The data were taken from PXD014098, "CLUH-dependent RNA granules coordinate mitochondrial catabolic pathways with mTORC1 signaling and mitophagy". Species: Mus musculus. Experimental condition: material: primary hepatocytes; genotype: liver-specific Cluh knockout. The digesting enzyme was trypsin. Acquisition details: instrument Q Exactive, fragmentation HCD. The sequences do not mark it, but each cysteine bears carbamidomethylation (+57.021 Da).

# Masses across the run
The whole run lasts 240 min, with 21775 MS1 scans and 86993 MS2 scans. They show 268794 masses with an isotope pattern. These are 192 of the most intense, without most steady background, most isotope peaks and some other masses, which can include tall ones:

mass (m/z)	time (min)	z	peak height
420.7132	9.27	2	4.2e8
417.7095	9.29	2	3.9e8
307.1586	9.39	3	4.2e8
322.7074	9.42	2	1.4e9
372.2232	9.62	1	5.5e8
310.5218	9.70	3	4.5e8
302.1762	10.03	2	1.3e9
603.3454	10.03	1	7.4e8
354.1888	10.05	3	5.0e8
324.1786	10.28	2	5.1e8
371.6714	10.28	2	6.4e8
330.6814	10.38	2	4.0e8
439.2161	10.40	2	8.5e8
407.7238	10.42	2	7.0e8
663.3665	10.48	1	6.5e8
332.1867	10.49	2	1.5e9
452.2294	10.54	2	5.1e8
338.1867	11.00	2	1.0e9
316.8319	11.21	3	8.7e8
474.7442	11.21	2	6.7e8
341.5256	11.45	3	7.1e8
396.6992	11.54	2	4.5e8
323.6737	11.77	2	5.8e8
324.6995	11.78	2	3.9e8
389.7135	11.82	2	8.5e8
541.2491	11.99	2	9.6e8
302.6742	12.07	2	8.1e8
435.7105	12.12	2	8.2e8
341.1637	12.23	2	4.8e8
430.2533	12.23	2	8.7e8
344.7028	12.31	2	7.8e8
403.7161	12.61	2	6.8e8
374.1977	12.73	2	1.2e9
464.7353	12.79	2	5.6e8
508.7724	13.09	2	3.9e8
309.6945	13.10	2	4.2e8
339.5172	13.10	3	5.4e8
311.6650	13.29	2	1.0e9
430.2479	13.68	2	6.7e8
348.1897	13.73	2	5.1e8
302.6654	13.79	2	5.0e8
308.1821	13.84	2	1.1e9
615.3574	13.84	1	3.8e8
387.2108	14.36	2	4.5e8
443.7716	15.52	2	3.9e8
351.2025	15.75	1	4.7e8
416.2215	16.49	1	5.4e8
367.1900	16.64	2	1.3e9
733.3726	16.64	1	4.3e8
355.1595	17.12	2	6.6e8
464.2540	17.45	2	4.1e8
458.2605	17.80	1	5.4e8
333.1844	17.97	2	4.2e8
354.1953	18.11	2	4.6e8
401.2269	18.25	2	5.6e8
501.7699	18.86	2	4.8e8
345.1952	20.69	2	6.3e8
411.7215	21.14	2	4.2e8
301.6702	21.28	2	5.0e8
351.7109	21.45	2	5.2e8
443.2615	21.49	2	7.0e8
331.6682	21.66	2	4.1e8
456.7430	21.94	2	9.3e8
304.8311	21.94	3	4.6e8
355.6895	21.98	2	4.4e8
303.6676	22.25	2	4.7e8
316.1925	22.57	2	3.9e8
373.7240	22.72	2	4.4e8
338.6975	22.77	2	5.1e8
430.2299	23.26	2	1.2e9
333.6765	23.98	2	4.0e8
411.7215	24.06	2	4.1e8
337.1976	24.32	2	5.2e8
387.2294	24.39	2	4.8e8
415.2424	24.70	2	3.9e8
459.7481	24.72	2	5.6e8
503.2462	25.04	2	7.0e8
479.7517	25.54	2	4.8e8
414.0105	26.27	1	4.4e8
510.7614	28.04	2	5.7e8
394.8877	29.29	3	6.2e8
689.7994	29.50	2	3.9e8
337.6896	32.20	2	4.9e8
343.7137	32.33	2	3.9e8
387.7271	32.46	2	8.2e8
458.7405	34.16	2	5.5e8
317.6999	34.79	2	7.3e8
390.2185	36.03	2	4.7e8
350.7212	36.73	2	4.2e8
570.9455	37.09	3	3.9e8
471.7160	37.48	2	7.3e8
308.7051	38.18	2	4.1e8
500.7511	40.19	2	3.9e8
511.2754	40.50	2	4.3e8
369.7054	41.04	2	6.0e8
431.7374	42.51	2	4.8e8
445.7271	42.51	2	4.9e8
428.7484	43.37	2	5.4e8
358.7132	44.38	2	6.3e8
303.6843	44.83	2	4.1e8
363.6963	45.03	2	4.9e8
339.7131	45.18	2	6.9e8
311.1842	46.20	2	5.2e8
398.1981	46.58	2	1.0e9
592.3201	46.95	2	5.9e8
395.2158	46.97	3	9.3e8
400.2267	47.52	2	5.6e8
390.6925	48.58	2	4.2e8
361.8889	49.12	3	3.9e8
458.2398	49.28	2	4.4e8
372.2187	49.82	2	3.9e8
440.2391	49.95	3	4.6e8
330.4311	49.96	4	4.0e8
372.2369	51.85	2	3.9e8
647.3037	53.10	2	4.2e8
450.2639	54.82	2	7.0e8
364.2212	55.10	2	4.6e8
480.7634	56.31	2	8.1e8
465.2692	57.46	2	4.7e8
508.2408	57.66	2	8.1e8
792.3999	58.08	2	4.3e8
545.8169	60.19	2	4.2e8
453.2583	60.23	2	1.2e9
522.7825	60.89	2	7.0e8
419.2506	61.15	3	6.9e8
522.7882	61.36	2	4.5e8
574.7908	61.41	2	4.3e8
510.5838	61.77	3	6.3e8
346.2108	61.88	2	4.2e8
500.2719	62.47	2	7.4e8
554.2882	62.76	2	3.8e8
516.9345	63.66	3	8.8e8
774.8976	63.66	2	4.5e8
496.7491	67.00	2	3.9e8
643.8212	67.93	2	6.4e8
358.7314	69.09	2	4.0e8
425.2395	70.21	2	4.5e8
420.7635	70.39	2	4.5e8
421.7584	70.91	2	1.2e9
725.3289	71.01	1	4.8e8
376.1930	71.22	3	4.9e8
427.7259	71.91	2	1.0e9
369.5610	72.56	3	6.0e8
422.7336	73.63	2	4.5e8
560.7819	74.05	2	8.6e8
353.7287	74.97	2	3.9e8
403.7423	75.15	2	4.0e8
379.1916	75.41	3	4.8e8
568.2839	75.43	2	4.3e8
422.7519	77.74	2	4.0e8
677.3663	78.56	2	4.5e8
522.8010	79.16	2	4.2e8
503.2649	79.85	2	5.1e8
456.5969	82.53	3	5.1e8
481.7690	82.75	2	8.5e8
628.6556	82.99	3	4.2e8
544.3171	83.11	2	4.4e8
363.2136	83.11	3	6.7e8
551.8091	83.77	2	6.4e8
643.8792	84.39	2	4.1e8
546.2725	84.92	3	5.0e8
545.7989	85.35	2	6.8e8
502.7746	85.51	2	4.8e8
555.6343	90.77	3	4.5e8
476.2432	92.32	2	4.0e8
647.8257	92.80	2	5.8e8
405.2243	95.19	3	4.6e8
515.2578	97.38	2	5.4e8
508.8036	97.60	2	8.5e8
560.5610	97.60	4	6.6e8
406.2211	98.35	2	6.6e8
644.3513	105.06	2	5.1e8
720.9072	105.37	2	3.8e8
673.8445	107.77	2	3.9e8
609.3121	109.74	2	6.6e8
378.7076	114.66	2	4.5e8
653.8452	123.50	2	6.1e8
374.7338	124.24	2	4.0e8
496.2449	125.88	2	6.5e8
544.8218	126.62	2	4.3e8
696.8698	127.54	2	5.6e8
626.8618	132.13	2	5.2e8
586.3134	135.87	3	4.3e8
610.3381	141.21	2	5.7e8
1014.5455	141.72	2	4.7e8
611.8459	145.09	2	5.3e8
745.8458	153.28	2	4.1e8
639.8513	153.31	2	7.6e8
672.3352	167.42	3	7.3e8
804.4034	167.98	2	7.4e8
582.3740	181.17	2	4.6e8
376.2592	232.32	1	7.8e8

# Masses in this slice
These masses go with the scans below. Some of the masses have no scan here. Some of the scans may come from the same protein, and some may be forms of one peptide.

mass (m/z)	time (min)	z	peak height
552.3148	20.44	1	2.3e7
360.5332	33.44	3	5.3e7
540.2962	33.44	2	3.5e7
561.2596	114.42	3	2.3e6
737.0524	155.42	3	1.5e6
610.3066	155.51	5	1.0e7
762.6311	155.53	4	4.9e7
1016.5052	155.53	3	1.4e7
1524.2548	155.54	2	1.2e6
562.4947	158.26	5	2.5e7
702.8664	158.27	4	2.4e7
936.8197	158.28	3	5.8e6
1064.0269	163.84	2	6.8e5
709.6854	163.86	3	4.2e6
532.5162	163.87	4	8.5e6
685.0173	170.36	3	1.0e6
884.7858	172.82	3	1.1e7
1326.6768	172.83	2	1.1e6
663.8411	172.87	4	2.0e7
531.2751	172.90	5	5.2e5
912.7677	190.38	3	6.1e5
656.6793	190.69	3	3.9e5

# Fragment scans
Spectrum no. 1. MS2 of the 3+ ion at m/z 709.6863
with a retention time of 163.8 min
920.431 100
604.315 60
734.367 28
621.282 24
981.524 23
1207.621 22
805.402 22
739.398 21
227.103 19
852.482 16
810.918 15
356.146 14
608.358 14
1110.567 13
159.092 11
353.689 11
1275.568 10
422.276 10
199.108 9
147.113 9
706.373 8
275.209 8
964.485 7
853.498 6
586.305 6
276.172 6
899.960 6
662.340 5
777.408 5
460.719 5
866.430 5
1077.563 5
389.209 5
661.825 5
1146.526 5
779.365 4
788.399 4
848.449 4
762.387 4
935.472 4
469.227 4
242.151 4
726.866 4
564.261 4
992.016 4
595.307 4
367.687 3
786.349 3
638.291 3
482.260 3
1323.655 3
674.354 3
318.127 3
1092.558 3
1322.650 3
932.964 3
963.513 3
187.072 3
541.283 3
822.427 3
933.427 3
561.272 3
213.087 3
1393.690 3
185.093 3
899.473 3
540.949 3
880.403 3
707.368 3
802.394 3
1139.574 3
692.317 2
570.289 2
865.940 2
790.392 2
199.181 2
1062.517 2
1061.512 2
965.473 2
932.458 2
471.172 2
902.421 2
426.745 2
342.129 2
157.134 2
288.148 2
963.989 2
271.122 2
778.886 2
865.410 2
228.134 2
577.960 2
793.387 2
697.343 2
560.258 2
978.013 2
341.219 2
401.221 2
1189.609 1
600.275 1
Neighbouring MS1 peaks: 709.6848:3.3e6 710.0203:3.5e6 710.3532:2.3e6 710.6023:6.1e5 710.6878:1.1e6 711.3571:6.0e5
Assigned peaks:
| m/z | ion |
|---|---|
| 147.113 | y1+ |
| 275.209 | y2+ |
| 422.276 | y3+ |
| 608.358 | y4+ |
| 739.398 | y5+ |
| 852.482 | y6+ |
| 426.745 | y6++ |
| 981.524 | y7+ |
| 1110.567 | y8+ |
| 1207.621 | y9+ |
| 604.315 | y9++ |
| 1322.650 | y10+ |
| 661.825 | y10++ |
| 1393.690 | y11+ |
| 697.343 | y11++ |
| 288.148 | b2+ |
| 564.261 | b4+ |
| 621.282 | b5+ |
| 734.367 | b6+ |
| 367.687 | b6++ |
| 805.402 | b7+ |
| 920.431 | b8+ |
| 460.719 | b8++ |
| 1146.526 | b10+ |
| 1275.568 | b11+ |
| 638.291 | b11++ |
| 963.513 | y7-H2O+ |
| 482.260 | y7-H2O++ |
| 1092.558 | y8-H2O+ |
| 1189.609 | y9-H2O+ |
| 595.307 | y9-H2O++ |
| 271.122 | b2-NH3+ |
| 902.421 | b8-H2O+ |
| 706.373 | a6+ |
| 777.408 | a7+ |
| 185.093 | internal-DP-CO |
| 187.072 | internal-AD |
| 199.108 | internal-PE-CO |
| 213.087 | internal-DP |
| 227.103 | internal-PE |
| 276.172 | internal-FK |
| 318.127 | internal-MW |
| 342.129 | internal-DPE |
| 356.146 | internal-PEE |
| 469.227 | internal-PEEI |
| 471.172 | internal-DPEE |
| 560.258 | internal-EIMW |
| 600.275 | internal-PEEIM |
| 786.349 | internal-PEEIMW |
| 159.092 | Imm-W |
| 1323.655 | y10+ iso1 |
Assignment: MREFGIADPEEIMWFKK (99%)
From: Peroxisomal acyl-coenzyme A oxidase 1 (Acox1, Q9R0H0)
Probable second peptide in the scan: GALVIVNDLGGDFK (2+), giving b3+ 242.151, b4+ 341.219, y8+ 865.410, y10+ 1077.563

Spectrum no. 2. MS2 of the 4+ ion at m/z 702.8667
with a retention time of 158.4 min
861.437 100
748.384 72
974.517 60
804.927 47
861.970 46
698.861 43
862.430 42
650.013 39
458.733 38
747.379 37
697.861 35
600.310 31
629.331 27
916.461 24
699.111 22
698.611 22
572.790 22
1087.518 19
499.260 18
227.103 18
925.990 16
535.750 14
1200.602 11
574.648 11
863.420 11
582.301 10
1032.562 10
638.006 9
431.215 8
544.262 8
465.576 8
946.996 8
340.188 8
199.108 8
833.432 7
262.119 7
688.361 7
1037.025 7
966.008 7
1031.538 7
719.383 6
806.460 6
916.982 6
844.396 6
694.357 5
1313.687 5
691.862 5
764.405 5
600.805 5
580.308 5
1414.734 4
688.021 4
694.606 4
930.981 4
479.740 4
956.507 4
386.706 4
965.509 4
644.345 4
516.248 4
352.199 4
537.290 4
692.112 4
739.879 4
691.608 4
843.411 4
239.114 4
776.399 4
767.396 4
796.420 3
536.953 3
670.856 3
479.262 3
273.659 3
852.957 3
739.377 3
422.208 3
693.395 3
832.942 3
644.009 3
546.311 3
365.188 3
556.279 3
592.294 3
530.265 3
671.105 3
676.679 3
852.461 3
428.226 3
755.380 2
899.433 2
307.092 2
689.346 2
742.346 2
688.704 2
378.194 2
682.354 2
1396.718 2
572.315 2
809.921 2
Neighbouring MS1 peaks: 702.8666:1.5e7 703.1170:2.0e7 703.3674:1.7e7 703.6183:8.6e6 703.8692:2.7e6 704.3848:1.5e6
Assigned peaks:
| m/z | ion |
|---|---|
| 546.311 | y4+ |
| 273.659 | y4++ |
| 386.706 | y6++ |
| 916.461 | y8+ |
| 458.733 | y8++ |
| 516.248 | y9++ |
| 572.790 | y10++ |
| 629.331 | y11++ |
| 697.861 | y12++ |
| 465.576 | y12+++ |
| 748.384 | y13++ |
| 804.927 | y14++ |
| 536.953 | y14+++ |
| 574.648 | y15+++ |
| 925.990 | y16++ |
| 974.517 | y17++ |
| 650.013 | y17+++ |
| 1031.538 | y18++ |
| 428.226 | b4+ |
| 499.260 | b5+ |
| 600.310 | b6+ |
| 747.379 | b7+ |
| 431.215 | b8++ |
| 479.740 | b9++ |
| 1087.518 | b10+ |
| 544.262 | b10++ |
| 1200.602 | b11+ |
| 600.805 | b11++ |
| 1313.687 | b12+ |
| 1414.734 | b13+ |
| 776.399 | b14++ |
| 832.942 | b15++ |
| 946.996 | b17++ |
| 755.380 | y6-NH3+ |
| 378.194 | y6-NH3++ |
| 899.433 | y8-NH3+ |
| 689.346 | y12-NH3++ |
| 739.377 | y13-H2O++ |
| 796.420 | y14-NH3++ |
| 852.461 | y15-H2O++ |
| 852.957 | y15-NH3++ |
| 916.982 | y16-H2O++ |
| 965.509 | y17-H2O++ |
| 966.008 | y17-NH3++ |
| 582.301 | b6-H2O+ |
| 365.188 | b7-H2O++ |
| 843.411 | b8-H2O+ |
| 844.396 | b8-NH3+ |
| 422.208 | b8-H2O++ |
| 535.750 | b10-NH3++ |
| 592.294 | b11-NH3++ |
| 1396.718 | b13-H2O+ |
| 698.861 | b13-H2O++ |
| 767.396 | b14-H2O++ |
| 572.315 | a6+ |
| 719.383 | a7+ |
| 698.611 | prec-NH3++++ |
| 199.108 | internal-PE-CO |
| 227.103 | internal-PE |
| 239.114 | internal-TH |
| 262.119 | internal-FN |
| 340.188 | internal-PEL |
| 352.199 | internal-ITH |
| 479.262 | internal-HILD |
| 537.290 | y14+++ iso1 |
| 739.879 | y13-H2O++ iso1 |
Assignment: ERAAATFNPELITHILDGSPENTRR (99%)
From: Peroxisomal acyl-coenzyme A oxidase 1 (Acox1, Q9R0H0)

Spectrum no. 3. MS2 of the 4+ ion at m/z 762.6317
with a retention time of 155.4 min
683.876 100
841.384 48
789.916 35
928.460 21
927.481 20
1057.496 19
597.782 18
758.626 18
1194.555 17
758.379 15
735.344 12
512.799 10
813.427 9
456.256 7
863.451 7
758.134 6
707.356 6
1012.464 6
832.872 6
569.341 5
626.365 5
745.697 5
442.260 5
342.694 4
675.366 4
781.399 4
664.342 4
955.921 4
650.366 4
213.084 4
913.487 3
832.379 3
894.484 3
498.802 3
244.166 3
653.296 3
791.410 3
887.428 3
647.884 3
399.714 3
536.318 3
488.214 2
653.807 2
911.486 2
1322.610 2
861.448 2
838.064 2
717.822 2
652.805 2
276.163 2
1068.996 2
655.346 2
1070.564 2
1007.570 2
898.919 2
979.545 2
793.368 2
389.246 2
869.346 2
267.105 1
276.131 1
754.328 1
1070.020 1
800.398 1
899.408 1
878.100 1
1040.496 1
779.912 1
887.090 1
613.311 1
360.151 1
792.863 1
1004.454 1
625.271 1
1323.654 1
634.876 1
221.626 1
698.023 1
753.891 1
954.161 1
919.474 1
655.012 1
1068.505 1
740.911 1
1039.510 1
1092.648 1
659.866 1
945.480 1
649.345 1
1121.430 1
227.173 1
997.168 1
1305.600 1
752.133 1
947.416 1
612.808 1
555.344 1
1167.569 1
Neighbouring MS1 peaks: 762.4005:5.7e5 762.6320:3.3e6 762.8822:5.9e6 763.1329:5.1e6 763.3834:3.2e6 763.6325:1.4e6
Assigned peaks:
| m/z | ion |
|---|---|
| 536.318 | y4+ |
| 650.366 | y5+ |
| 813.427 | y6+ |
| 928.460 | y7+ |
| 1057.496 | y8+ |
| 1194.555 | y9+ |
| 597.782 | y9++ |
| 1322.610 | y10+ |
| 735.344 | y11++ |
| 792.863 | y12++ |
| 841.384 | y13++ |
| 955.921 | y15++ |
| 1012.464 | y16++ |
| 1068.996 | y17++ |
| 342.694 | b5++ |
| 399.714 | b6++ |
| 456.256 | b7++ |
| 512.799 | b8++ |
| 569.341 | b9++ |
| 626.365 | b10++ |
| 683.876 | b11++ |
| 789.916 | b13++ |
| 863.451 | b14++ |
| 927.481 | b15++ |
| 664.342 | b16+++ |
| 707.356 | b17+++ |
| 745.697 | b18+++ |
| 838.064 | b20+++ |
| 887.090 | b21+++ |
| 652.805 | y10-H2O++ |
| 653.296 | y10-NH3++ |
| 832.379 | y13-H2O++ |
| 832.872 | y13-NH3++ |
| 781.399 | b6-NH3+ |
| 894.484 | b7-NH3+ |
| 1007.570 | b8-NH3+ |
| 675.366 | b11-NH3++ |
| 758.134 | prec-H2O++++ |
| 758.379 | prec-NH3++++ |
| 488.214 | internal-PDFQ |
| 625.271 | internal-PDFQH |
| 758.626 | prec-NH3++++ iso1 |
| 793.368 | y12++ iso1 |
| 887.428 | b21+++ iso1 |
Assignment: RREIENLILNDPDFQHEDYNFLTR (99%)
From: Peroxisomal acyl-coenzyme A oxidase 1 (Acox1, Q9R0H0)

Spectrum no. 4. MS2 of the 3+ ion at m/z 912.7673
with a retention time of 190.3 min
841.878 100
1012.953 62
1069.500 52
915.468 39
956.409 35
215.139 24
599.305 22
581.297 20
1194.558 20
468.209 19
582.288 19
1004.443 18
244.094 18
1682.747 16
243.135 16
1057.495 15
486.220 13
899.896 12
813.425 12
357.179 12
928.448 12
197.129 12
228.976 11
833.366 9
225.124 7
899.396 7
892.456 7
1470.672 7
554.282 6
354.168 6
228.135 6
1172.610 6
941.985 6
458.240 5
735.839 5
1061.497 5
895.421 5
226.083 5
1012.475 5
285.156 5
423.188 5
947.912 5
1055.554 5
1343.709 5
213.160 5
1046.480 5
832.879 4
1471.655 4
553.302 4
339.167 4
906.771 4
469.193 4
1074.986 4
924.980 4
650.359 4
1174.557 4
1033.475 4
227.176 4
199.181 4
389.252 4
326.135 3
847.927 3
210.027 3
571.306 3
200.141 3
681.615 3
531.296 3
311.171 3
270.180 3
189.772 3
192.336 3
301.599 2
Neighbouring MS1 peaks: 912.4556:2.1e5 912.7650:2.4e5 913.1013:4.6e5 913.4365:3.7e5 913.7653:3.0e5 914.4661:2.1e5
Compared with scan 3, the neutral mass is about 311.22 Da lighter. Shared peaks include that scan's y5+, y6+, y7+, y8+ and y9+.
Assigned peaks:
| m/z | ion |
|---|---|
| 389.252 | y3+ |
| 650.359 | y5+ |
| 813.425 | y6+ |
| 928.448 | y7+ |
| 1057.495 | y8+ |
| 1194.558 | y9+ |
| 1470.672 | y11+ |
| 735.839 | y11++ |
| 1682.747 | y13+ |
| 841.878 | y13++ |
| 899.396 | y14++ |
| 956.409 | y15++ |
| 1012.953 | y16++ |
| 1069.500 | y17++ |
| 243.135 | b2+ |
| 486.220 | b4+ |
| 599.305 | b5+ |
| 832.879 | y13-H2O++ |
| 833.366 | y13-NH3++ |
| 1004.443 | y16-NH3++ |
| 1174.557 | y19-NH3++ |
| 225.124 | b2-H2O+ |
| 354.168 | b3-H2O+ |
| 468.209 | b4-H2O+ |
| 469.193 | b4-NH3+ |
| 581.297 | b5-H2O+ |
| 215.139 | a2+ |
| 571.306 | a5+ |
| 906.771 | prec-H2O+++ |
| 199.181 | internal-LI-CO |
| 200.141 | internal-NL-CO |
| 226.083 | internal-EN-H2O |
| 227.176 | internal-LI |
| 228.135 | internal-NL |
| 244.094 | internal-EN |
| 339.167 | internal-IEN-H2O |
| 357.179 | internal-IEN |
| 899.896 | y14++ iso1 |
Assignment: EIENLILNDPDFQ[Deamidated]HEDYNFLTR (95%)
From: Peroxisomal acyl-coenzyme A oxidase 1 (Acox1, Q9R0H0)

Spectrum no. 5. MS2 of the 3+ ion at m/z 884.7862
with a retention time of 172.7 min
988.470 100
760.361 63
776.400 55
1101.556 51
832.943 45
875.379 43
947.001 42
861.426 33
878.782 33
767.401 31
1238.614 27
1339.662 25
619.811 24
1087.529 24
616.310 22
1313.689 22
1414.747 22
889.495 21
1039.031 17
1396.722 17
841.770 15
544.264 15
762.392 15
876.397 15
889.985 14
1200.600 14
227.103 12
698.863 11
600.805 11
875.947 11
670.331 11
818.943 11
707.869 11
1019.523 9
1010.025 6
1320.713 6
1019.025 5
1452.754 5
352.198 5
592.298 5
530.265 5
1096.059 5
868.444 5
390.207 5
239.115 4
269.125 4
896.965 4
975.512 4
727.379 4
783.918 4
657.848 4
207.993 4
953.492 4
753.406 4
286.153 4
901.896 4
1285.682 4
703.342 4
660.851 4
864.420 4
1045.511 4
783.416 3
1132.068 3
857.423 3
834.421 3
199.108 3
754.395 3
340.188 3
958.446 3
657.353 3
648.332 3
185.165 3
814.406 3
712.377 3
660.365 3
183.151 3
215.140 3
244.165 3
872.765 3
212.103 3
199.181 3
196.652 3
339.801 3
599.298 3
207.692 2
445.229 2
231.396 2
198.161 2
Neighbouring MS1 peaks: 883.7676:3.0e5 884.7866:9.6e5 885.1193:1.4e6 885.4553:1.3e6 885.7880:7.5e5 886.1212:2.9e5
Against scan 2, this peptide measures about 156.10 Da lighter. Shared peaks include scan 2's b10++, b11+, b11++, b12+, b13+, b14++, b15++ and b17++. Moved by the same mass, divided by the ion's charge: scan 2's y4+ to 390.207 (y3+ here), y8+ to 760.361 (y7+ here), y12++ to 619.811 (y11++ here), y13++ to 670.331 (y12++ here), y18++ to 953.492 (y17++ here).
Assigned peaks:
| m/z | ion |
|---|---|
| 390.207 | y3+ |
| 616.310 | y5+ |
| 703.342 | y6+ |
| 760.361 | y7+ |
| 875.379 | y8+ |
| 988.470 | y9+ |
| 1101.556 | y10+ |
| 1238.614 | y11+ |
| 619.811 | y11++ |
| 1339.662 | y12+ |
| 670.331 | y12++ |
| 1452.754 | y13+ |
| 783.416 | y14++ |
| 953.492 | y17++ |
| 841.770 | y23+++ |
| 286.153 | b2+ |
| 861.426 | b8+ |
| 1087.529 | b10+ |
| 544.264 | b10++ |
| 1200.600 | b11+ |
| 600.805 | b11++ |
| 1313.689 | b12+ |
| 657.353 | b12++ |
| 1414.747 | b13+ |
| 707.869 | b13++ |
| 776.400 | b14++ |
| 832.943 | b15++ |
| 889.495 | b16++ |
| 947.001 | b17++ |
| 975.512 | b18++ |
| 1019.025 | b19++ |
| 1132.068 | b21++ |
| 269.125 | b2-NH3+ |
| 592.298 | b11-NH3++ |
| 648.332 | b12-H2O++ |
| 1396.722 | b13-H2O+ |
| 698.863 | b13-H2O++ |
| 767.401 | b14-H2O++ |
| 1010.025 | b19-H2O++ |
| 878.782 | prec-H2O+++ |
| 199.108 | internal-PE-CO |
| 212.103 | internal-NP |
| 215.140 | internal-IT |
| 227.103 | internal-PE |
| 239.115 | internal-TH |
| 340.188 | internal-PEL |
| 352.198 | internal-ITH |
| 657.848 | b12++ iso1 |
| 783.918 | y14++ iso1 |
| 1019.523 | b19++ iso1 |
Assignment: ERAAATFNPELITHILDGSPENTR (98%)
From: Peroxisomal acyl-coenzyme A oxidase 1 (Acox1, Q9R0H0)

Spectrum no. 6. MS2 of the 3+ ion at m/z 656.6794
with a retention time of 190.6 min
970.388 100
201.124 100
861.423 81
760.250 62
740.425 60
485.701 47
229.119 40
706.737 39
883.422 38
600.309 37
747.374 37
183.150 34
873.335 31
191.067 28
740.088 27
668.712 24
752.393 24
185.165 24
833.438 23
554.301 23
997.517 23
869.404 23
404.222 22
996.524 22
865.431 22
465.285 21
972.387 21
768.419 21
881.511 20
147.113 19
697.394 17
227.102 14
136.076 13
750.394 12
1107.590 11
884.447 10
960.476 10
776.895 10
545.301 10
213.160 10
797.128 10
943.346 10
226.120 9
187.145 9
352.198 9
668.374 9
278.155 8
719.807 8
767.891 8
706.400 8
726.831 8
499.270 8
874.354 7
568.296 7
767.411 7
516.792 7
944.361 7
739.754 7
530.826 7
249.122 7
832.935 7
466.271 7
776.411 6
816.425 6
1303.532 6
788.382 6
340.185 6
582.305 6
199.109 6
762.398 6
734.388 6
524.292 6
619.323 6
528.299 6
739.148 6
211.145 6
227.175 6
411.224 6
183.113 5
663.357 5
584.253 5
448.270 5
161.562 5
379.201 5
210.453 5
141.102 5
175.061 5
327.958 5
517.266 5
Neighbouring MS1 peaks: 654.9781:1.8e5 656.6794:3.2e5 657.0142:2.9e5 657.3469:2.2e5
Compared with scan 5, this peptide measures about 684.32 Da lighter. Recurring here: scan 5's b8+, b14++ and b15++. Shifted by that mass: scan 5's y11+ to 554.301 (y5+ here), y13+ to 768.419 (y7+ here).
Assigned peaks:
| m/z | ion |
|---|---|
| 191.067 | y2+ |
| 554.301 | y5+ |
| 768.419 | y7+ |
| 881.511 | y8+ |
| 1107.590 | y10+ |
| 499.270 | b5+ |
| 600.309 | b6+ |
| 747.374 | b7+ |
| 861.423 | b8+ |
| 776.411 | b14++ |
| 832.935 | b15++ |
| 545.301 | y10-H2O++ |
| 762.398 | y14-NH3++ |
| 833.438 | y16-NH3++ |
| 582.305 | b6-H2O+ |
| 767.891 | b14-NH3++ |
| 340.185 | internal-PEL |
| 352.198 | internal-ITH |
| 465.285 | internal-LITH |
Assignment: ERAAATFNPELITHILDG (99%)
From: Peroxisomal acyl-coenzyme A oxidase 1 (Acox1, Q9R0H0)

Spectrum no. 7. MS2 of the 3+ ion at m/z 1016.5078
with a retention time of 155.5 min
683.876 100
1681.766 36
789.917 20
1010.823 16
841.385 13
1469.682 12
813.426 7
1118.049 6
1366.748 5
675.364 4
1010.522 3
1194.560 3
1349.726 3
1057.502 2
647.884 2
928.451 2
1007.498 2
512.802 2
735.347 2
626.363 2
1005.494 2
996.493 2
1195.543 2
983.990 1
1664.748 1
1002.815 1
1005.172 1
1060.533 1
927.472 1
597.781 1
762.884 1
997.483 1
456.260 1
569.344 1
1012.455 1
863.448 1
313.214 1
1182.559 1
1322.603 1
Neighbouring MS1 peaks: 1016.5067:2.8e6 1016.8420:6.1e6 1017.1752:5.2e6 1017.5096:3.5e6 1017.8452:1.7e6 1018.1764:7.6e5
Same neutral mass as scan 3, in a different charge state and at about the same time. The peaks in common include that scan's y7+, y8+, y9+, y9++, y10+, y11++, y13++ and y16++.
Assigned peaks:
| m/z | ion |
|---|---|
| 813.426 | y6+ |
| 928.451 | y7+ |
| 1057.502 | y8+ |
| 1194.560 | y9+ |
| 597.781 | y9++ |
| 1322.603 | y10+ |
| 1469.682 | y11+ |
| 735.347 | y11++ |
| 1681.766 | y13+ |
| 841.385 | y13++ |
| 1012.455 | y16++ |
| 1182.559 | y19++ |
| 313.214 | b2+ |
| 456.260 | b7++ |
| 512.802 | b8++ |
| 569.344 | b9++ |
| 626.363 | b10++ |
| 1366.748 | b11+ |
| 683.876 | b11++ |
| 789.917 | b13++ |
| 863.448 | b14++ |
| 927.472 | b15++ |
| 1060.533 | b17++ |
| 1118.049 | b18++ |
| 1664.748 | y13-NH3+ |
| 1349.726 | b11-NH3+ |
| 675.364 | b11-NH3++ |
| 1010.823 | prec-NH3+++ |
Assignment: RREIENLILNDPDFQHEDYNFLTR (99%)
From: Peroxisomal acyl-coenzyme A oxidase 1 (Acox1, Q9R0H0)

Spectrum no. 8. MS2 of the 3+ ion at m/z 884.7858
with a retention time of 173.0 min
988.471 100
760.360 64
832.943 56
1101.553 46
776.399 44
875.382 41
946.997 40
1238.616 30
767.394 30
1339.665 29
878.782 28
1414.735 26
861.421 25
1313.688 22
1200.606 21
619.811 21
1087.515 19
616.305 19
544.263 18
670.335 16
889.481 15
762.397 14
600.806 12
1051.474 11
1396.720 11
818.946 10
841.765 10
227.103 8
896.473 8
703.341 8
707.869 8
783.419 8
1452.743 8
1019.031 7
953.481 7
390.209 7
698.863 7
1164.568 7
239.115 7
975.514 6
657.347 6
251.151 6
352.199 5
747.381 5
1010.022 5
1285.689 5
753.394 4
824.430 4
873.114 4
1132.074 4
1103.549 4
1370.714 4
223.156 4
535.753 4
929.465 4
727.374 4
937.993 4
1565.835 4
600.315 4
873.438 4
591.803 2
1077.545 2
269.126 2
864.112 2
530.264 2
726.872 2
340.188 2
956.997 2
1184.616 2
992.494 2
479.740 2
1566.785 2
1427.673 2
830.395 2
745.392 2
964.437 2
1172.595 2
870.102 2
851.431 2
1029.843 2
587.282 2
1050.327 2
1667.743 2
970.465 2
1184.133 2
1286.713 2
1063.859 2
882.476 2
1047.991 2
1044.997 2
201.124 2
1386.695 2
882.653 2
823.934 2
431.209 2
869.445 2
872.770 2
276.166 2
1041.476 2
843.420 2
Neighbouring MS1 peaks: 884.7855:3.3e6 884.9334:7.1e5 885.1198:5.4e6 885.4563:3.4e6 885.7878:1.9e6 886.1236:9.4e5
Same precursor as scan 5 and at about the same time. Shared peaks include scan 5's y10+, y11+, y11++, y12+, y12++, y13+, y14++ and y17++.
Assigned peaks:
| m/z | ion |
|---|---|
| 276.166 | y2+ |
| 390.209 | y3+ |
| 616.305 | y5+ |
| 703.341 | y6+ |
| 760.360 | y7+ |
| 875.382 | y8+ |
| 988.471 | y9+ |
| 1101.553 | y10+ |
| 1238.616 | y11+ |
| 619.811 | y11++ |
| 1339.665 | y12+ |
| 670.335 | y12++ |
| 1452.743 | y13+ |
| 726.872 | y13++ |
| 1565.835 | y14+ |
| 783.419 | y14++ |
| 896.473 | y16++ |
| 953.481 | y17++ |
| 1077.545 | y19++ |
| 600.315 | b6+ |
| 747.381 | b7+ |
| 861.421 | b8+ |
| 431.209 | b8++ |
| 479.740 | b9++ |
| 1087.515 | b10+ |
| 544.263 | b10++ |
| 1200.606 | b11+ |
| 600.806 | b11++ |
| 1313.688 | b12+ |
| 657.347 | b12++ |
| 1414.735 | b13+ |
| 707.869 | b13++ |
| 776.399 | b14++ |
| 832.943 | b15++ |
| 889.481 | b16++ |
| 946.997 | b17++ |
| 975.514 | b18++ |
| 1019.031 | b19++ |
| 1132.074 | b21++ |
| 970.465 | y9-H2O+ |
| 269.126 | b2-NH3+ |
| 843.420 | b8-H2O+ |
| 535.753 | b10-NH3++ |
| 591.803 | b11-H2O++ |
| 1396.720 | b13-H2O+ |
| 698.863 | b13-H2O++ |
| 767.394 | b14-H2O++ |
| 823.934 | b15-H2O++ |
| 824.430 | b15-NH3++ |
| 937.993 | b17-H2O++ |
| 1010.022 | b19-H2O++ |
| 1285.689 | a12+ |
| 878.782 | prec-H2O+++ |
| 223.156 | internal-HI-CO |
| 227.103 | internal-PE |
| 239.115 | internal-TH |
| 251.151 | internal-HI |
| 340.188 | internal-PEL |
| 352.199 | internal-ITH |
Assignment: ERAAATFNPELITHILDGSPENTR (98%)
From: Peroxisomal acyl-coenzyme A oxidase 1 (Acox1, Q9R0H0)

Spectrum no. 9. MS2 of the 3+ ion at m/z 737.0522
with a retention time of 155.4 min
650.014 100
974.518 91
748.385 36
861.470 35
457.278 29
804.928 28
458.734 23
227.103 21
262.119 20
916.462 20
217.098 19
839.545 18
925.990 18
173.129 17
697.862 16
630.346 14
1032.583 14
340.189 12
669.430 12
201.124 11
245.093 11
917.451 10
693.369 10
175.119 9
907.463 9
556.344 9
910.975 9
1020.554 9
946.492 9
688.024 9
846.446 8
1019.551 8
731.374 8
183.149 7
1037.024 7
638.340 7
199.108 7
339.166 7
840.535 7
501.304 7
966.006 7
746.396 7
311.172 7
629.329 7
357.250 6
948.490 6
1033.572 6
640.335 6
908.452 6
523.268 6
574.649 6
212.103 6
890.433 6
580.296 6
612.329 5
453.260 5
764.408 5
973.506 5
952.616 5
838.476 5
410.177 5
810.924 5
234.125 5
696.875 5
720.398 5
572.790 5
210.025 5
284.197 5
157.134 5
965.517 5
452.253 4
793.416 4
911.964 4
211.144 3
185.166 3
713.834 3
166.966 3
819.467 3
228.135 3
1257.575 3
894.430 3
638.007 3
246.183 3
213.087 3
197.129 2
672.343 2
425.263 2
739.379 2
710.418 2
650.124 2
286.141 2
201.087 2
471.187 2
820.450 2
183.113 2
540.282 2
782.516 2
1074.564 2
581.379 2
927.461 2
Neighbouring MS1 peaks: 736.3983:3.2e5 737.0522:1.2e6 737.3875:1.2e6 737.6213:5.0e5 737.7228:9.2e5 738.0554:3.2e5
Compared with scan 2, the neutral mass is about 599.30 Da lighter. Recurring here: scan 2's y10++, y11++, y12++, y13++, y14++, y16++, y17++ and y17+++.
Assigned peaks:
| m/z | ion |
|---|---|
| 175.119 | y1+ |
| 916.462 | y8+ |
| 458.734 | y8++ |
| 572.790 | y10++ |
| 629.329 | y11++ |
| 697.862 | y12++ |
| 748.385 | y13++ |
| 804.928 | y14++ |
| 861.470 | y15++ |
| 925.990 | y16++ |
| 974.518 | y17++ |
| 650.014 | y17+++ |
| 262.119 | b2+ |
| 739.379 | y13-H2O++ |
| 965.517 | y17-H2O++ |
| 966.006 | y17-NH3++ |
| 245.093 | b2-NH3+ |
| 471.187 | b4-NH3+ |
| 638.340 | b11-H2O++ |
| 234.125 | a2+ |
| 731.374 | prec-NH3+++ |
| 286.141 | internal-LDG |
| 340.189 | internal-PEL |
Assignment: FNPELITHILDGSPENTRR (99%)
From: Peroxisomal acyl-coenzyme A oxidase 1 (Acox1, Q9R0H0)

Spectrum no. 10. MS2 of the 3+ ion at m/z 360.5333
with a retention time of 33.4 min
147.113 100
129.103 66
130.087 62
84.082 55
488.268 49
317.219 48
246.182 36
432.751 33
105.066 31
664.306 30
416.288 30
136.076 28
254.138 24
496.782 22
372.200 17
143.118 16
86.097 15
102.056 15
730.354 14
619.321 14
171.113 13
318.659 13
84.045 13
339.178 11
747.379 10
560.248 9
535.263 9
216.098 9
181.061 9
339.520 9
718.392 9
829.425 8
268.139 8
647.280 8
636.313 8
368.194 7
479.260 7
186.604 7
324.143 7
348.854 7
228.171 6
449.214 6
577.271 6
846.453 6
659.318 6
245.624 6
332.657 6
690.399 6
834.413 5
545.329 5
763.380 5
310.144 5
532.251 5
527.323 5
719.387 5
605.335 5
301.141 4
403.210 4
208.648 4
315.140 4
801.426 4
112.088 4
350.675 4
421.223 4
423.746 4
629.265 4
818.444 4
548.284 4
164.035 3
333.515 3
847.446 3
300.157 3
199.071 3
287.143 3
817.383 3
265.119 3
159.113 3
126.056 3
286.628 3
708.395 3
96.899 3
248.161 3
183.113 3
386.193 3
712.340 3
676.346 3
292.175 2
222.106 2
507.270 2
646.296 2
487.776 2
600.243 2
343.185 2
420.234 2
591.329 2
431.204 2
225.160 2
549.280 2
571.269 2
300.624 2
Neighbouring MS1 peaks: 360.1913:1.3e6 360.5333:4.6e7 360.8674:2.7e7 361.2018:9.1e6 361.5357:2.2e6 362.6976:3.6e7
Assigned peaks:
| m/z | ion |
|---|---|
| 147.113 | y1+ |
| 246.182 | y2+ |
| 317.219 | y3+ |
| 159.113 | y3++ |
| 416.288 | y4+ |
| 208.648 | y4++ |
| 545.329 | y5+ |
| 708.395 | y6+ |
| 432.751 | y7++ |
| 496.782 | y8++ |
| 216.098 | b2+ |
| 372.200 | b3+ |
| 186.604 | b3++ |
| 535.263 | b4+ |
| 268.139 | b4++ |
| 664.306 | b5+ |
| 332.657 | b5++ |
| 763.380 | b6+ |
| 834.413 | b7+ |
| 129.103 | y1-H2O+ |
| 130.087 | y1-NH3+ |
| 228.171 | y2-H2O+ |
| 527.323 | y5-H2O+ |
| 423.746 | y7-H2O++ |
| 487.776 | y8-H2O++ |
| 488.268 | y8-NH3++ |
| 199.071 | b2-NH3+ |
| 646.296 | b5-H2O+ |
| 647.280 | b5-NH3+ |
| 324.143 | b5-NH3++ |
| 817.383 | b7-NH3+ |
| 507.270 | a4+ |
| 636.313 | a5+ |
| 143.118 | internal-VA-CO |
| 171.113 | internal-VA |
| 300.157 | internal-EVA |
| 431.204 | internal-RYE-H2O |
| 449.214 | internal-RYE |
| 548.284 | internal-RYEV |
| 577.271 | internal-QRYE |
| 84.045 | Imm-E-H2O |
| 84.082 | Imm-K-NH3 |
| 102.056 | Imm-E |
| 112.088 | Imm-R-NH3 |
| 136.076 | Imm-Y |
Assignment: SQRYEVAVK (99%)
From: Peroxisomal acyl-coenzyme A oxidase 1 (Acox1, Q9R0H0)

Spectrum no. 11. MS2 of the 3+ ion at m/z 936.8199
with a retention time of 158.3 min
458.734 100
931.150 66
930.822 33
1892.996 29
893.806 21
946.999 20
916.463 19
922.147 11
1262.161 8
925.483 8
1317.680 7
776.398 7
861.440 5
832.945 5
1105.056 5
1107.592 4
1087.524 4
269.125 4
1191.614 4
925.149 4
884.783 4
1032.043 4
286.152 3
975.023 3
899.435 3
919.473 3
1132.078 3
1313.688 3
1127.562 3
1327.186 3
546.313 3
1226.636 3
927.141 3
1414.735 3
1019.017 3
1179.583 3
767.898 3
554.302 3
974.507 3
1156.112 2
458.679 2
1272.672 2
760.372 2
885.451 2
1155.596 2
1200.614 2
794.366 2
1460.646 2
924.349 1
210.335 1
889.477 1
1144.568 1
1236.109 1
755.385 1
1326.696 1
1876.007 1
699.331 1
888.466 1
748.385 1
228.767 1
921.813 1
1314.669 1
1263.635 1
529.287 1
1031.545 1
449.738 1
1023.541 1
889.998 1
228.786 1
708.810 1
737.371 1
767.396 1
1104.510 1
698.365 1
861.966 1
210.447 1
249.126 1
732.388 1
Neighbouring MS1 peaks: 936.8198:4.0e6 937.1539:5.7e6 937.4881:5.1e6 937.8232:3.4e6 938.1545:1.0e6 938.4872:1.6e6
Same neutral mass as scan 2, at another charge and at about the same time. Shared peaks include scan 2's b15++, b17++, y4+, y8+, y8++, y13++, y17++ and y18++.
Assigned peaks:
| m/z | ion |
|---|---|
| 546.313 | y4+ |
| 916.463 | y8+ |
| 458.734 | y8++ |
| 1144.568 | y10+ |
| 748.385 | y13++ |
| 974.507 | y17++ |
| 1031.545 | y18++ |
| 1105.056 | y19++ |
| 1155.596 | y20++ |
| 1226.636 | y22++ |
| 1262.161 | y23++ |
| 893.806 | y24+++ |
| 286.152 | b2+ |
| 1087.524 | b10+ |
| 1200.614 | b11+ |
| 1313.688 | b12+ |
| 1414.735 | b13+ |
| 776.398 | b14++ |
| 832.945 | b15++ |
| 889.477 | b16++ |
| 1892.996 | b17+ |
| 946.999 | b17++ |
| 1019.017 | b19++ |
| 1132.078 | b21++ |
| 1317.680 | b24++ |
| 529.287 | y4-NH3+ |
| 755.385 | y6-NH3+ |
| 899.435 | y8-NH3+ |
| 1127.562 | y10-NH3+ |
| 269.125 | b2-NH3+ |
| 767.396 | b14-H2O++ |
| 767.898 | b14-NH3++ |
| 930.822 | prec-H2O+++ |
| 931.150 | prec-NH3+++ |
| 249.126 | internal-TF |
Assignment: ERAAATFNPELITHILDGSPENTRR (99%)
From: Peroxisomal acyl-coenzyme A oxidase 1 (Acox1, Q9R0H0)

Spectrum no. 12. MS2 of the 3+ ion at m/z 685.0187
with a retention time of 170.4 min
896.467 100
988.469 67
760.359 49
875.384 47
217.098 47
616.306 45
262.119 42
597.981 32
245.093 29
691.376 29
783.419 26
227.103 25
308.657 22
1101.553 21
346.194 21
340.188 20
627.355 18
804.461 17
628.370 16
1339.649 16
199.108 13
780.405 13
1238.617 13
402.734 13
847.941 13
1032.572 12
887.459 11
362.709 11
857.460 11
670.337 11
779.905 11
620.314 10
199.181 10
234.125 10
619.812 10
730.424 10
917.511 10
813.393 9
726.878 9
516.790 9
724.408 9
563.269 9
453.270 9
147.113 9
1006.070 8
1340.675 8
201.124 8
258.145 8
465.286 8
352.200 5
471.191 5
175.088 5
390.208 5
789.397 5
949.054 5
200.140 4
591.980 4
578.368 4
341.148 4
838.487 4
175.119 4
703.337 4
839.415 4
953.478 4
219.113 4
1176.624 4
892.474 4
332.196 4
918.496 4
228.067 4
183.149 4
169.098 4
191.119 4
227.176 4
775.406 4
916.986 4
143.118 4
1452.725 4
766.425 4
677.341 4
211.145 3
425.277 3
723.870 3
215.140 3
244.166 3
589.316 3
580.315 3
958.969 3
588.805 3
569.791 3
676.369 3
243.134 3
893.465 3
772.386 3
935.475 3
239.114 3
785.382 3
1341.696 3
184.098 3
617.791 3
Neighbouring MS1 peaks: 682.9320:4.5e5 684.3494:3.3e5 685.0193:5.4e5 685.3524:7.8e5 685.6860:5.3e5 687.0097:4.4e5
Against scan 9, the neutral mass is about 156.10 Da lighter. Shared peaks include that scan's b2+ and y1+. Shifted by that mass, divided by the ion's charge: that scan's y8+ to 760.359 (y7+ here), y12++ to 619.812 (y11++ here), y13++ to 670.337 (y12++ here), y14++ to 726.878 (y13++ here), y15++ to 783.419 (y14++ here).
Assigned peaks:
| m/z | ion |
|---|---|
| 175.119 | y1+ |
| 390.208 | y3+ |
| 616.306 | y5+ |
| 308.657 | y5++ |
| 703.337 | y6+ |
| 760.359 | y7+ |
| 875.384 | y8+ |
| 988.469 | y9+ |
| 1101.553 | y10+ |
| 1238.617 | y11+ |
| 619.812 | y11++ |
| 1339.649 | y12+ |
| 670.337 | y12++ |
| 726.878 | y13++ |
| 783.419 | y14++ |
| 847.941 | y15++ |
| 896.467 | y16++ |
| 597.981 | y16+++ |
| 953.478 | y17++ |
| 262.119 | b2+ |
| 887.459 | y16-H2O++ |
| 245.093 | b2-NH3+ |
| 471.191 | b4-NH3+ |
| 935.475 | b8-NH3+ |
| 234.125 | a2+ |
| 199.108 | internal-PE-CO |
| 199.181 | internal-LI-CO |
| 215.140 | internal-IT |
| 227.103 | internal-PE |
| 227.176 | internal-LI |
| 239.114 | internal-TH |
| 243.134 | internal-EL |
| 340.188 | internal-PEL |
| 341.148 | internal-NPE |
| 352.200 | internal-ITH |
| 453.270 | internal-PELI |
| 691.376 | internal-PELITH |
| 620.314 | y11++ iso1 |
Assignment: FNPELITHILDGSPENTR (99%)
From: Peroxisomal acyl-coenzyme A oxidase 1 (Acox1, Q9R0H0)

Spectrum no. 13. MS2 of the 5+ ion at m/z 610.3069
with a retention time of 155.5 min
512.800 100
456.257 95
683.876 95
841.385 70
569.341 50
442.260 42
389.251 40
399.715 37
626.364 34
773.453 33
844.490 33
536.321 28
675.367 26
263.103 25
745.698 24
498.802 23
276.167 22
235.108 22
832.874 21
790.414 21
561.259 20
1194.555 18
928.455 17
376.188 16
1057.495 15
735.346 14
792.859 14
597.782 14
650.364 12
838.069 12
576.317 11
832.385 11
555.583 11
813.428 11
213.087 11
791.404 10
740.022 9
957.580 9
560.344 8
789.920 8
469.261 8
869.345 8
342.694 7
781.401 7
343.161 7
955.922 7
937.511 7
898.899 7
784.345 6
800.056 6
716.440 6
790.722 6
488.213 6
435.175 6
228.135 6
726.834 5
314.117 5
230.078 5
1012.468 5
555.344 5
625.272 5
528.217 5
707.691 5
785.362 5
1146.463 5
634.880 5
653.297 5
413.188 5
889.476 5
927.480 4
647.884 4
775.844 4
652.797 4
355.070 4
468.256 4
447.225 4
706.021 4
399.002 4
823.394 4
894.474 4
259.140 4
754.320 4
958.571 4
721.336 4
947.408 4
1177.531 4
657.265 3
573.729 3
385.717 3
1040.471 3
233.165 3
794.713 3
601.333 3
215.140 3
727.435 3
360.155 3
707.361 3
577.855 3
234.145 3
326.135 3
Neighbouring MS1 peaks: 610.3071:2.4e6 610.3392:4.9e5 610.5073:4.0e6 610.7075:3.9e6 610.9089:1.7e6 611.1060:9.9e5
Same neutral mass as scan 3, at another charge and at about the same time. The peaks in common include that scan's y8+, y9+, y9++, y11++, y12++, y13++, y15++ and y16++.
Assigned peaks:
| m/z | ion |
|---|---|
| 276.167 | y2+ |
| 389.251 | y3+ |
| 536.321 | y4+ |
| 650.364 | y5+ |
| 813.428 | y6+ |
| 928.455 | y7+ |
| 1057.495 | y8+ |
| 1194.555 | y9+ |
| 597.782 | y9++ |
| 735.346 | y11++ |
| 792.859 | y12++ |
| 841.385 | y13++ |
| 561.259 | y13+++ |
| 898.899 | y14++ |
| 955.922 | y15++ |
| 1012.468 | y16++ |
| 342.694 | b5++ |
| 399.715 | b6++ |
| 456.257 | b7++ |
| 512.800 | b8++ |
| 569.341 | b9++ |
| 626.364 | b10++ |
| 683.876 | b11++ |
| 789.920 | b13++ |
| 927.480 | b15++ |
| 707.361 | b17+++ |
| 745.698 | b18+++ |
| 800.056 | b19+++ |
| 838.069 | b20+++ |
| 259.140 | y2-NH3+ |
| 1040.471 | y8-NH3+ |
| 1177.531 | y9-NH3+ |
| 653.297 | y10-NH3++ |
| 726.834 | y11-NH3++ |
| 784.345 | y12-NH3++ |
| 832.385 | y13-H2O++ |
| 832.874 | y13-NH3++ |
| 947.408 | y15-NH3++ |
| 781.401 | b6-NH3+ |
| 894.474 | b7-NH3+ |
| 675.367 | b11-NH3++ |
| 213.087 | internal-DP |
| 215.140 | internal-LT |
| 228.135 | internal-NL |
| 230.078 | internal-ND |
| 235.108 | internal-DF-CO |
| 263.103 | internal-DF |
| 343.161 | internal-LND |
| 360.155 | internal-PDF |
| 488.213 | internal-PDFQ |
| 625.272 | internal-PDFQH |
| 754.320 | internal-PDFQHE |
| 707.691 | b17+++ iso1 |
Assignment: RREIENLILNDPDFQHEDYNFLTR (99%)
From: Peroxisomal acyl-coenzyme A oxidase 1 (Acox1, Q9R0H0)

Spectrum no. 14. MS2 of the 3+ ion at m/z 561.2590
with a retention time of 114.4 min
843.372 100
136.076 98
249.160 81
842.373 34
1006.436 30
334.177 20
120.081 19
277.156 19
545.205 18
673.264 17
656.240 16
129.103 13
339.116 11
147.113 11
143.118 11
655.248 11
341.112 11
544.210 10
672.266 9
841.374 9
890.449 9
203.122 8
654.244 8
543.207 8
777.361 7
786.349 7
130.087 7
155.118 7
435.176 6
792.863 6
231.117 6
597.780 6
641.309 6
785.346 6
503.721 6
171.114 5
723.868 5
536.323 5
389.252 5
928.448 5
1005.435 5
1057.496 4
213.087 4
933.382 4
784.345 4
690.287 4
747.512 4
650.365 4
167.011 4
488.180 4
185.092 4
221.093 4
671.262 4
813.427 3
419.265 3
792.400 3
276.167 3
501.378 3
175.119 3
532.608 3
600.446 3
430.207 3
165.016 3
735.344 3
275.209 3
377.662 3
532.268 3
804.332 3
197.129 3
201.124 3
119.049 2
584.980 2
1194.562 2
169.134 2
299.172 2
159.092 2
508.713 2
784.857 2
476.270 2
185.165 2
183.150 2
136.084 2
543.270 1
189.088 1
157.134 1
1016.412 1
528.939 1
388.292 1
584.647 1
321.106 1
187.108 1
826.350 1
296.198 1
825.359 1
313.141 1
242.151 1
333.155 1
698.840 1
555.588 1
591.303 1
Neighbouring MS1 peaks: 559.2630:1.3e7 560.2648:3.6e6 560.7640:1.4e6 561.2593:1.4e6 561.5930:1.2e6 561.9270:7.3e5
Compared with scan 3, this peptide measures about 1365.74 Da lighter. Recurring here: scan 3's y5+, y6+, y7+, y8+, y9+, y9++, y11++ and y12++.
Assigned peaks:
| m/z | ion |
|---|---|
| 175.119 | y1+ |
| 276.167 | y2+ |
| 389.252 | y3+ |
| 536.323 | y4+ |
| 650.365 | y5+ |
| 813.427 | y6+ |
| 928.448 | y7+ |
| 1057.496 | y8+ |
| 1194.562 | y9+ |
| 597.780 | y9++ |
| 735.344 | y11++ |
| 792.863 | y12++ |
| 213.087 | b2+ |
| 313.141 | b5++ |
| 377.662 | b6++ |
| 435.176 | b7++ |
| 784.345 | y12-NH3++ |
| 185.092 | a2+ |
| 555.588 | prec-NH3+++ |
| 120.081 | Imm-F |
| 136.076 | Imm-Y |
Assignment: PDFQHEDYNFLTR (99%)
From: Peroxisomal acyl-coenzyme A oxidase 1 (Acox1, Q9R0H0)

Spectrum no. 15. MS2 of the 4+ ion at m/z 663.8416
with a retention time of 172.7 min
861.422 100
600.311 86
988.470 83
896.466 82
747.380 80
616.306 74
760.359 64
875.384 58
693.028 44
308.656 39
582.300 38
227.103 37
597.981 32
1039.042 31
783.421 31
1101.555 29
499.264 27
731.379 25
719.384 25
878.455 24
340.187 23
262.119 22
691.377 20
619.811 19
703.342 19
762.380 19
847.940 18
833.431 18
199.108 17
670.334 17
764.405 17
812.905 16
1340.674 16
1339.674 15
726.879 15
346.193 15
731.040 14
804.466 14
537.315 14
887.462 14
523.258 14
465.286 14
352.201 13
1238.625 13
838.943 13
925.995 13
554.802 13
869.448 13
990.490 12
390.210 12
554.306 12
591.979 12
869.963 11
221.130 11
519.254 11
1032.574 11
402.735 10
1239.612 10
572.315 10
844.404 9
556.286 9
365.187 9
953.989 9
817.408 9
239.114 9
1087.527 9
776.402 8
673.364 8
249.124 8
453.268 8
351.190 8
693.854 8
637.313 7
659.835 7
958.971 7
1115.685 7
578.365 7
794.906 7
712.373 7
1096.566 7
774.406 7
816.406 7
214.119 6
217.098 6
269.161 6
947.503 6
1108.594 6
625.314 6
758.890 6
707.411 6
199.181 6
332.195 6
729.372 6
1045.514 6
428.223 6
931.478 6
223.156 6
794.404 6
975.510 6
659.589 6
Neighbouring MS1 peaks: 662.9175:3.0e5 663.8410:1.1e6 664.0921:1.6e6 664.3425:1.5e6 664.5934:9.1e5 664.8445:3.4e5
The same neutral mass as scan 5, in a different charge state and at about the same time. Shared peaks include that scan's y8+, y9+, y10+, y11+, y11++, y12+, y12++ and y14++.
Assigned peaks:
| m/z | ion |
|---|---|
| 390.210 | y3+ |
| 519.254 | y4+ |
| 616.306 | y5+ |
| 308.656 | y5++ |
| 703.342 | y6+ |
| 760.359 | y7+ |
| 875.384 | y8+ |
| 988.470 | y9+ |
| 1101.555 | y10+ |
| 1238.625 | y11+ |
| 619.811 | y11++ |
| 1339.674 | y12+ |
| 670.334 | y12++ |
| 726.879 | y13++ |
| 783.421 | y14++ |
| 847.940 | y15++ |
| 896.466 | y16++ |
| 597.981 | y16+++ |
| 428.223 | b4+ |
| 499.264 | b5+ |
| 600.311 | b6+ |
| 747.380 | b7+ |
| 861.422 | b8+ |
| 1087.527 | b10+ |
| 776.402 | b14++ |
| 975.510 | b18++ |
| 1239.612 | b23++ |
| 774.406 | y14-H2O++ |
| 838.943 | y15-H2O++ |
| 887.462 | y16-H2O++ |
| 582.300 | b6-H2O+ |
| 729.372 | b7-H2O+ |
| 365.187 | b7-H2O++ |
| 844.404 | b8-NH3+ |
| 572.315 | a6+ |
| 719.384 | a7+ |
| 833.431 | a8+ |
| 659.589 | prec-NH3++++ |
| 199.108 | internal-PE-CO |
| 214.119 | internal-AAA |
| 221.130 | internal-TF-CO |
| 227.103 | internal-PE |
| 239.114 | internal-TH |
| 249.124 | internal-TF |
| 262.119 | internal-FN |
| 340.187 | internal-PEL |
| 352.201 | internal-ITH |
| 465.286 | internal-LITH |
| 691.377 | internal-PELITH |
| 659.835 | prec-NH3++++ iso1 |
| 1340.674 | y12+ iso1 |
Assignment: ERAAATFNPELITHILDGSPENTR (99%)
From: Peroxisomal acyl-coenzyme A oxidase 1 (Acox1, Q9R0H0)

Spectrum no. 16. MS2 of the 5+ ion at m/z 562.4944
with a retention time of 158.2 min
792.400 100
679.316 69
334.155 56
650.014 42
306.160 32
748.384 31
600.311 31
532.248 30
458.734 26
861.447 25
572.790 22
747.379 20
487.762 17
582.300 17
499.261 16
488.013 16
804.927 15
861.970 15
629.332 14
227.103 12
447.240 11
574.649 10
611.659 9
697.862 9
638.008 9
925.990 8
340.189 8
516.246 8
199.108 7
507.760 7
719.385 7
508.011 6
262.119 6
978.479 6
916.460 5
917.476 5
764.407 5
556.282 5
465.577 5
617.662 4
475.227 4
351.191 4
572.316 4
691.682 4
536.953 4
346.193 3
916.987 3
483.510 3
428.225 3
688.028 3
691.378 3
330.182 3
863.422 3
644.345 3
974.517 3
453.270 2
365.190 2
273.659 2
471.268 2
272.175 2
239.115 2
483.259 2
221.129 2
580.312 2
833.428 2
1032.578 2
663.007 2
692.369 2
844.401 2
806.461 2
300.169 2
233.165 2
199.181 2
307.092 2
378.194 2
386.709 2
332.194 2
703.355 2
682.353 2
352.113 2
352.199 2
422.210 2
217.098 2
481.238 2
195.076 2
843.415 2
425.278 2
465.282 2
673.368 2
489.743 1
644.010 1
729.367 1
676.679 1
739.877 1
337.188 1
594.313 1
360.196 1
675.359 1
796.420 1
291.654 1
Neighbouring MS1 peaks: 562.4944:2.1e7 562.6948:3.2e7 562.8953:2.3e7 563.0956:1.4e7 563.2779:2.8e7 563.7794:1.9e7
Same neutral mass as scan 2, at another charge and at about the same time. Recurring here: that scan's y12+++, y13++, y14++, y14+++, y15+++, y16++, y17++ and y17+++.
Assigned peaks:
| m/z | ion |
|---|---|
| 273.659 | y4++ |
| 675.359 | y5+ |
| 386.709 | y6++ |
| 916.460 | y8+ |
| 458.734 | y8++ |
| 306.160 | y8+++ |
| 516.246 | y9++ |
| 572.790 | y10++ |
| 629.332 | y11++ |
| 697.862 | y12++ |
| 465.577 | y12+++ |
| 748.384 | y13++ |
| 804.927 | y14++ |
| 536.953 | y14+++ |
| 574.649 | y15+++ |
| 925.990 | y16++ |
| 617.662 | y16+++ |
| 974.517 | y17++ |
| 650.014 | y17+++ |
| 688.028 | y18+++ |
| 428.225 | b4+ |
| 499.261 | b5+ |
| 600.311 | b6+ |
| 747.379 | b7+ |
| 378.194 | y6-NH3++ |
| 739.877 | y13-NH3++ |
| 796.420 | y14-NH3++ |
| 916.987 | y16-H2O++ |
| 917.476 | y16-NH3++ |
| 582.300 | b6-H2O+ |
| 291.654 | b6-H2O++ |
| 729.367 | b7-H2O+ |
| 365.190 | b7-H2O++ |
| 843.415 | b8-H2O+ |
| 844.401 | b8-NH3+ |
| 422.210 | b8-H2O++ |
| 471.268 | a5+ |
| 572.316 | a6+ |
| 719.385 | a7+ |
| 199.108 | internal-PE-CO |
| 227.103 | internal-PE |
| 239.115 | internal-TH |
| 262.119 | internal-FN |
| 340.189 | internal-PEL |
| 352.199 | internal-ITH |
| 453.270 | internal-PELI |
| 465.282 | internal-LITH |
| 691.378 | internal-PELITH |
Assignment: ERAAATFNPELITHILDGSPENTRR (99%)
From: Peroxisomal acyl-coenzyme A oxidase 1 (Acox1, Q9R0H0)
Probable second peptide in the scan: FWLFGGNER (2+), giving b2+ 334.155, b3+ 447.240, y4+ 475.227, y5+ 532.248, b4+ 594.313, y6+ 679.316, y7+ 792.400, y8+ 978.479

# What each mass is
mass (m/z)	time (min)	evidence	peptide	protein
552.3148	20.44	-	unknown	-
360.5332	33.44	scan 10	SQRYEVAVK	Acox1
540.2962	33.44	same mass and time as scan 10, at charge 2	SQRYEVAVK	Acox1
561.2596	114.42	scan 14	PDFQHEDYNFLTR	Acox1
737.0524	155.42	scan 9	FNPELITHILDGSPENTRR	Acox1
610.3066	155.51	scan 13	RREIENLILNDPDFQHEDYNFLTR	Acox1
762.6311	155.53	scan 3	RREIENLILNDPDFQHEDYNFLTR	Acox1
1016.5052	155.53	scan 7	RREIENLILNDPDFQHEDYNFLTR	Acox1
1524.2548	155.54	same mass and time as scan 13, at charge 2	RREIENLILNDPDFQHEDYNFLTR	Acox1
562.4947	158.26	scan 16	ERAAATFNPELITHILDGSPENTRR	Acox1
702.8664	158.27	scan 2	ERAAATFNPELITHILDGSPENTRR	Acox1
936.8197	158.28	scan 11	ERAAATFNPELITHILDGSPENTRR	Acox1
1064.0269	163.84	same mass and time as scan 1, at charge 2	MREFGIADPEEIMWFKK	Acox1
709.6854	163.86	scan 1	MREFGIADPEEIMWFKK	Acox1
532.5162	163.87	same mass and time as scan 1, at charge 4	MREFGIADPEEIMWFKK	Acox1
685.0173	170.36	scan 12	FNPELITHILDGSPENTR	Acox1
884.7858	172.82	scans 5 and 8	ERAAATFNPELITHILDGSPENTR	Acox1
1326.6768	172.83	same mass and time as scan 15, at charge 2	ERAAATFNPELITHILDGSPENTR	Acox1
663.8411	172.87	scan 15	ERAAATFNPELITHILDGSPENTR	Acox1
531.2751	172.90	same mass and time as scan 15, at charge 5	ERAAATFNPELITHILDGSPENTR	Acox1
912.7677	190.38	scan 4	EIENLILNDPDFQ[Deamidated]HEDYNFLTR	Acox1
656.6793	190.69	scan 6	ERAAATFNPELITHILDG	Acox1

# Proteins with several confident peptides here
- Scans 1, 2, 3, 4, 5, 6, 7, 8, 9, 10, 11, 12, 13, 14, 15 and 16: 10 peptides of Peroxisomal acyl-coenzyme A oxidase 1 (Acox1, Q9R0H0). These scans cover residues 8-65 and 74-90 of its 661 residues.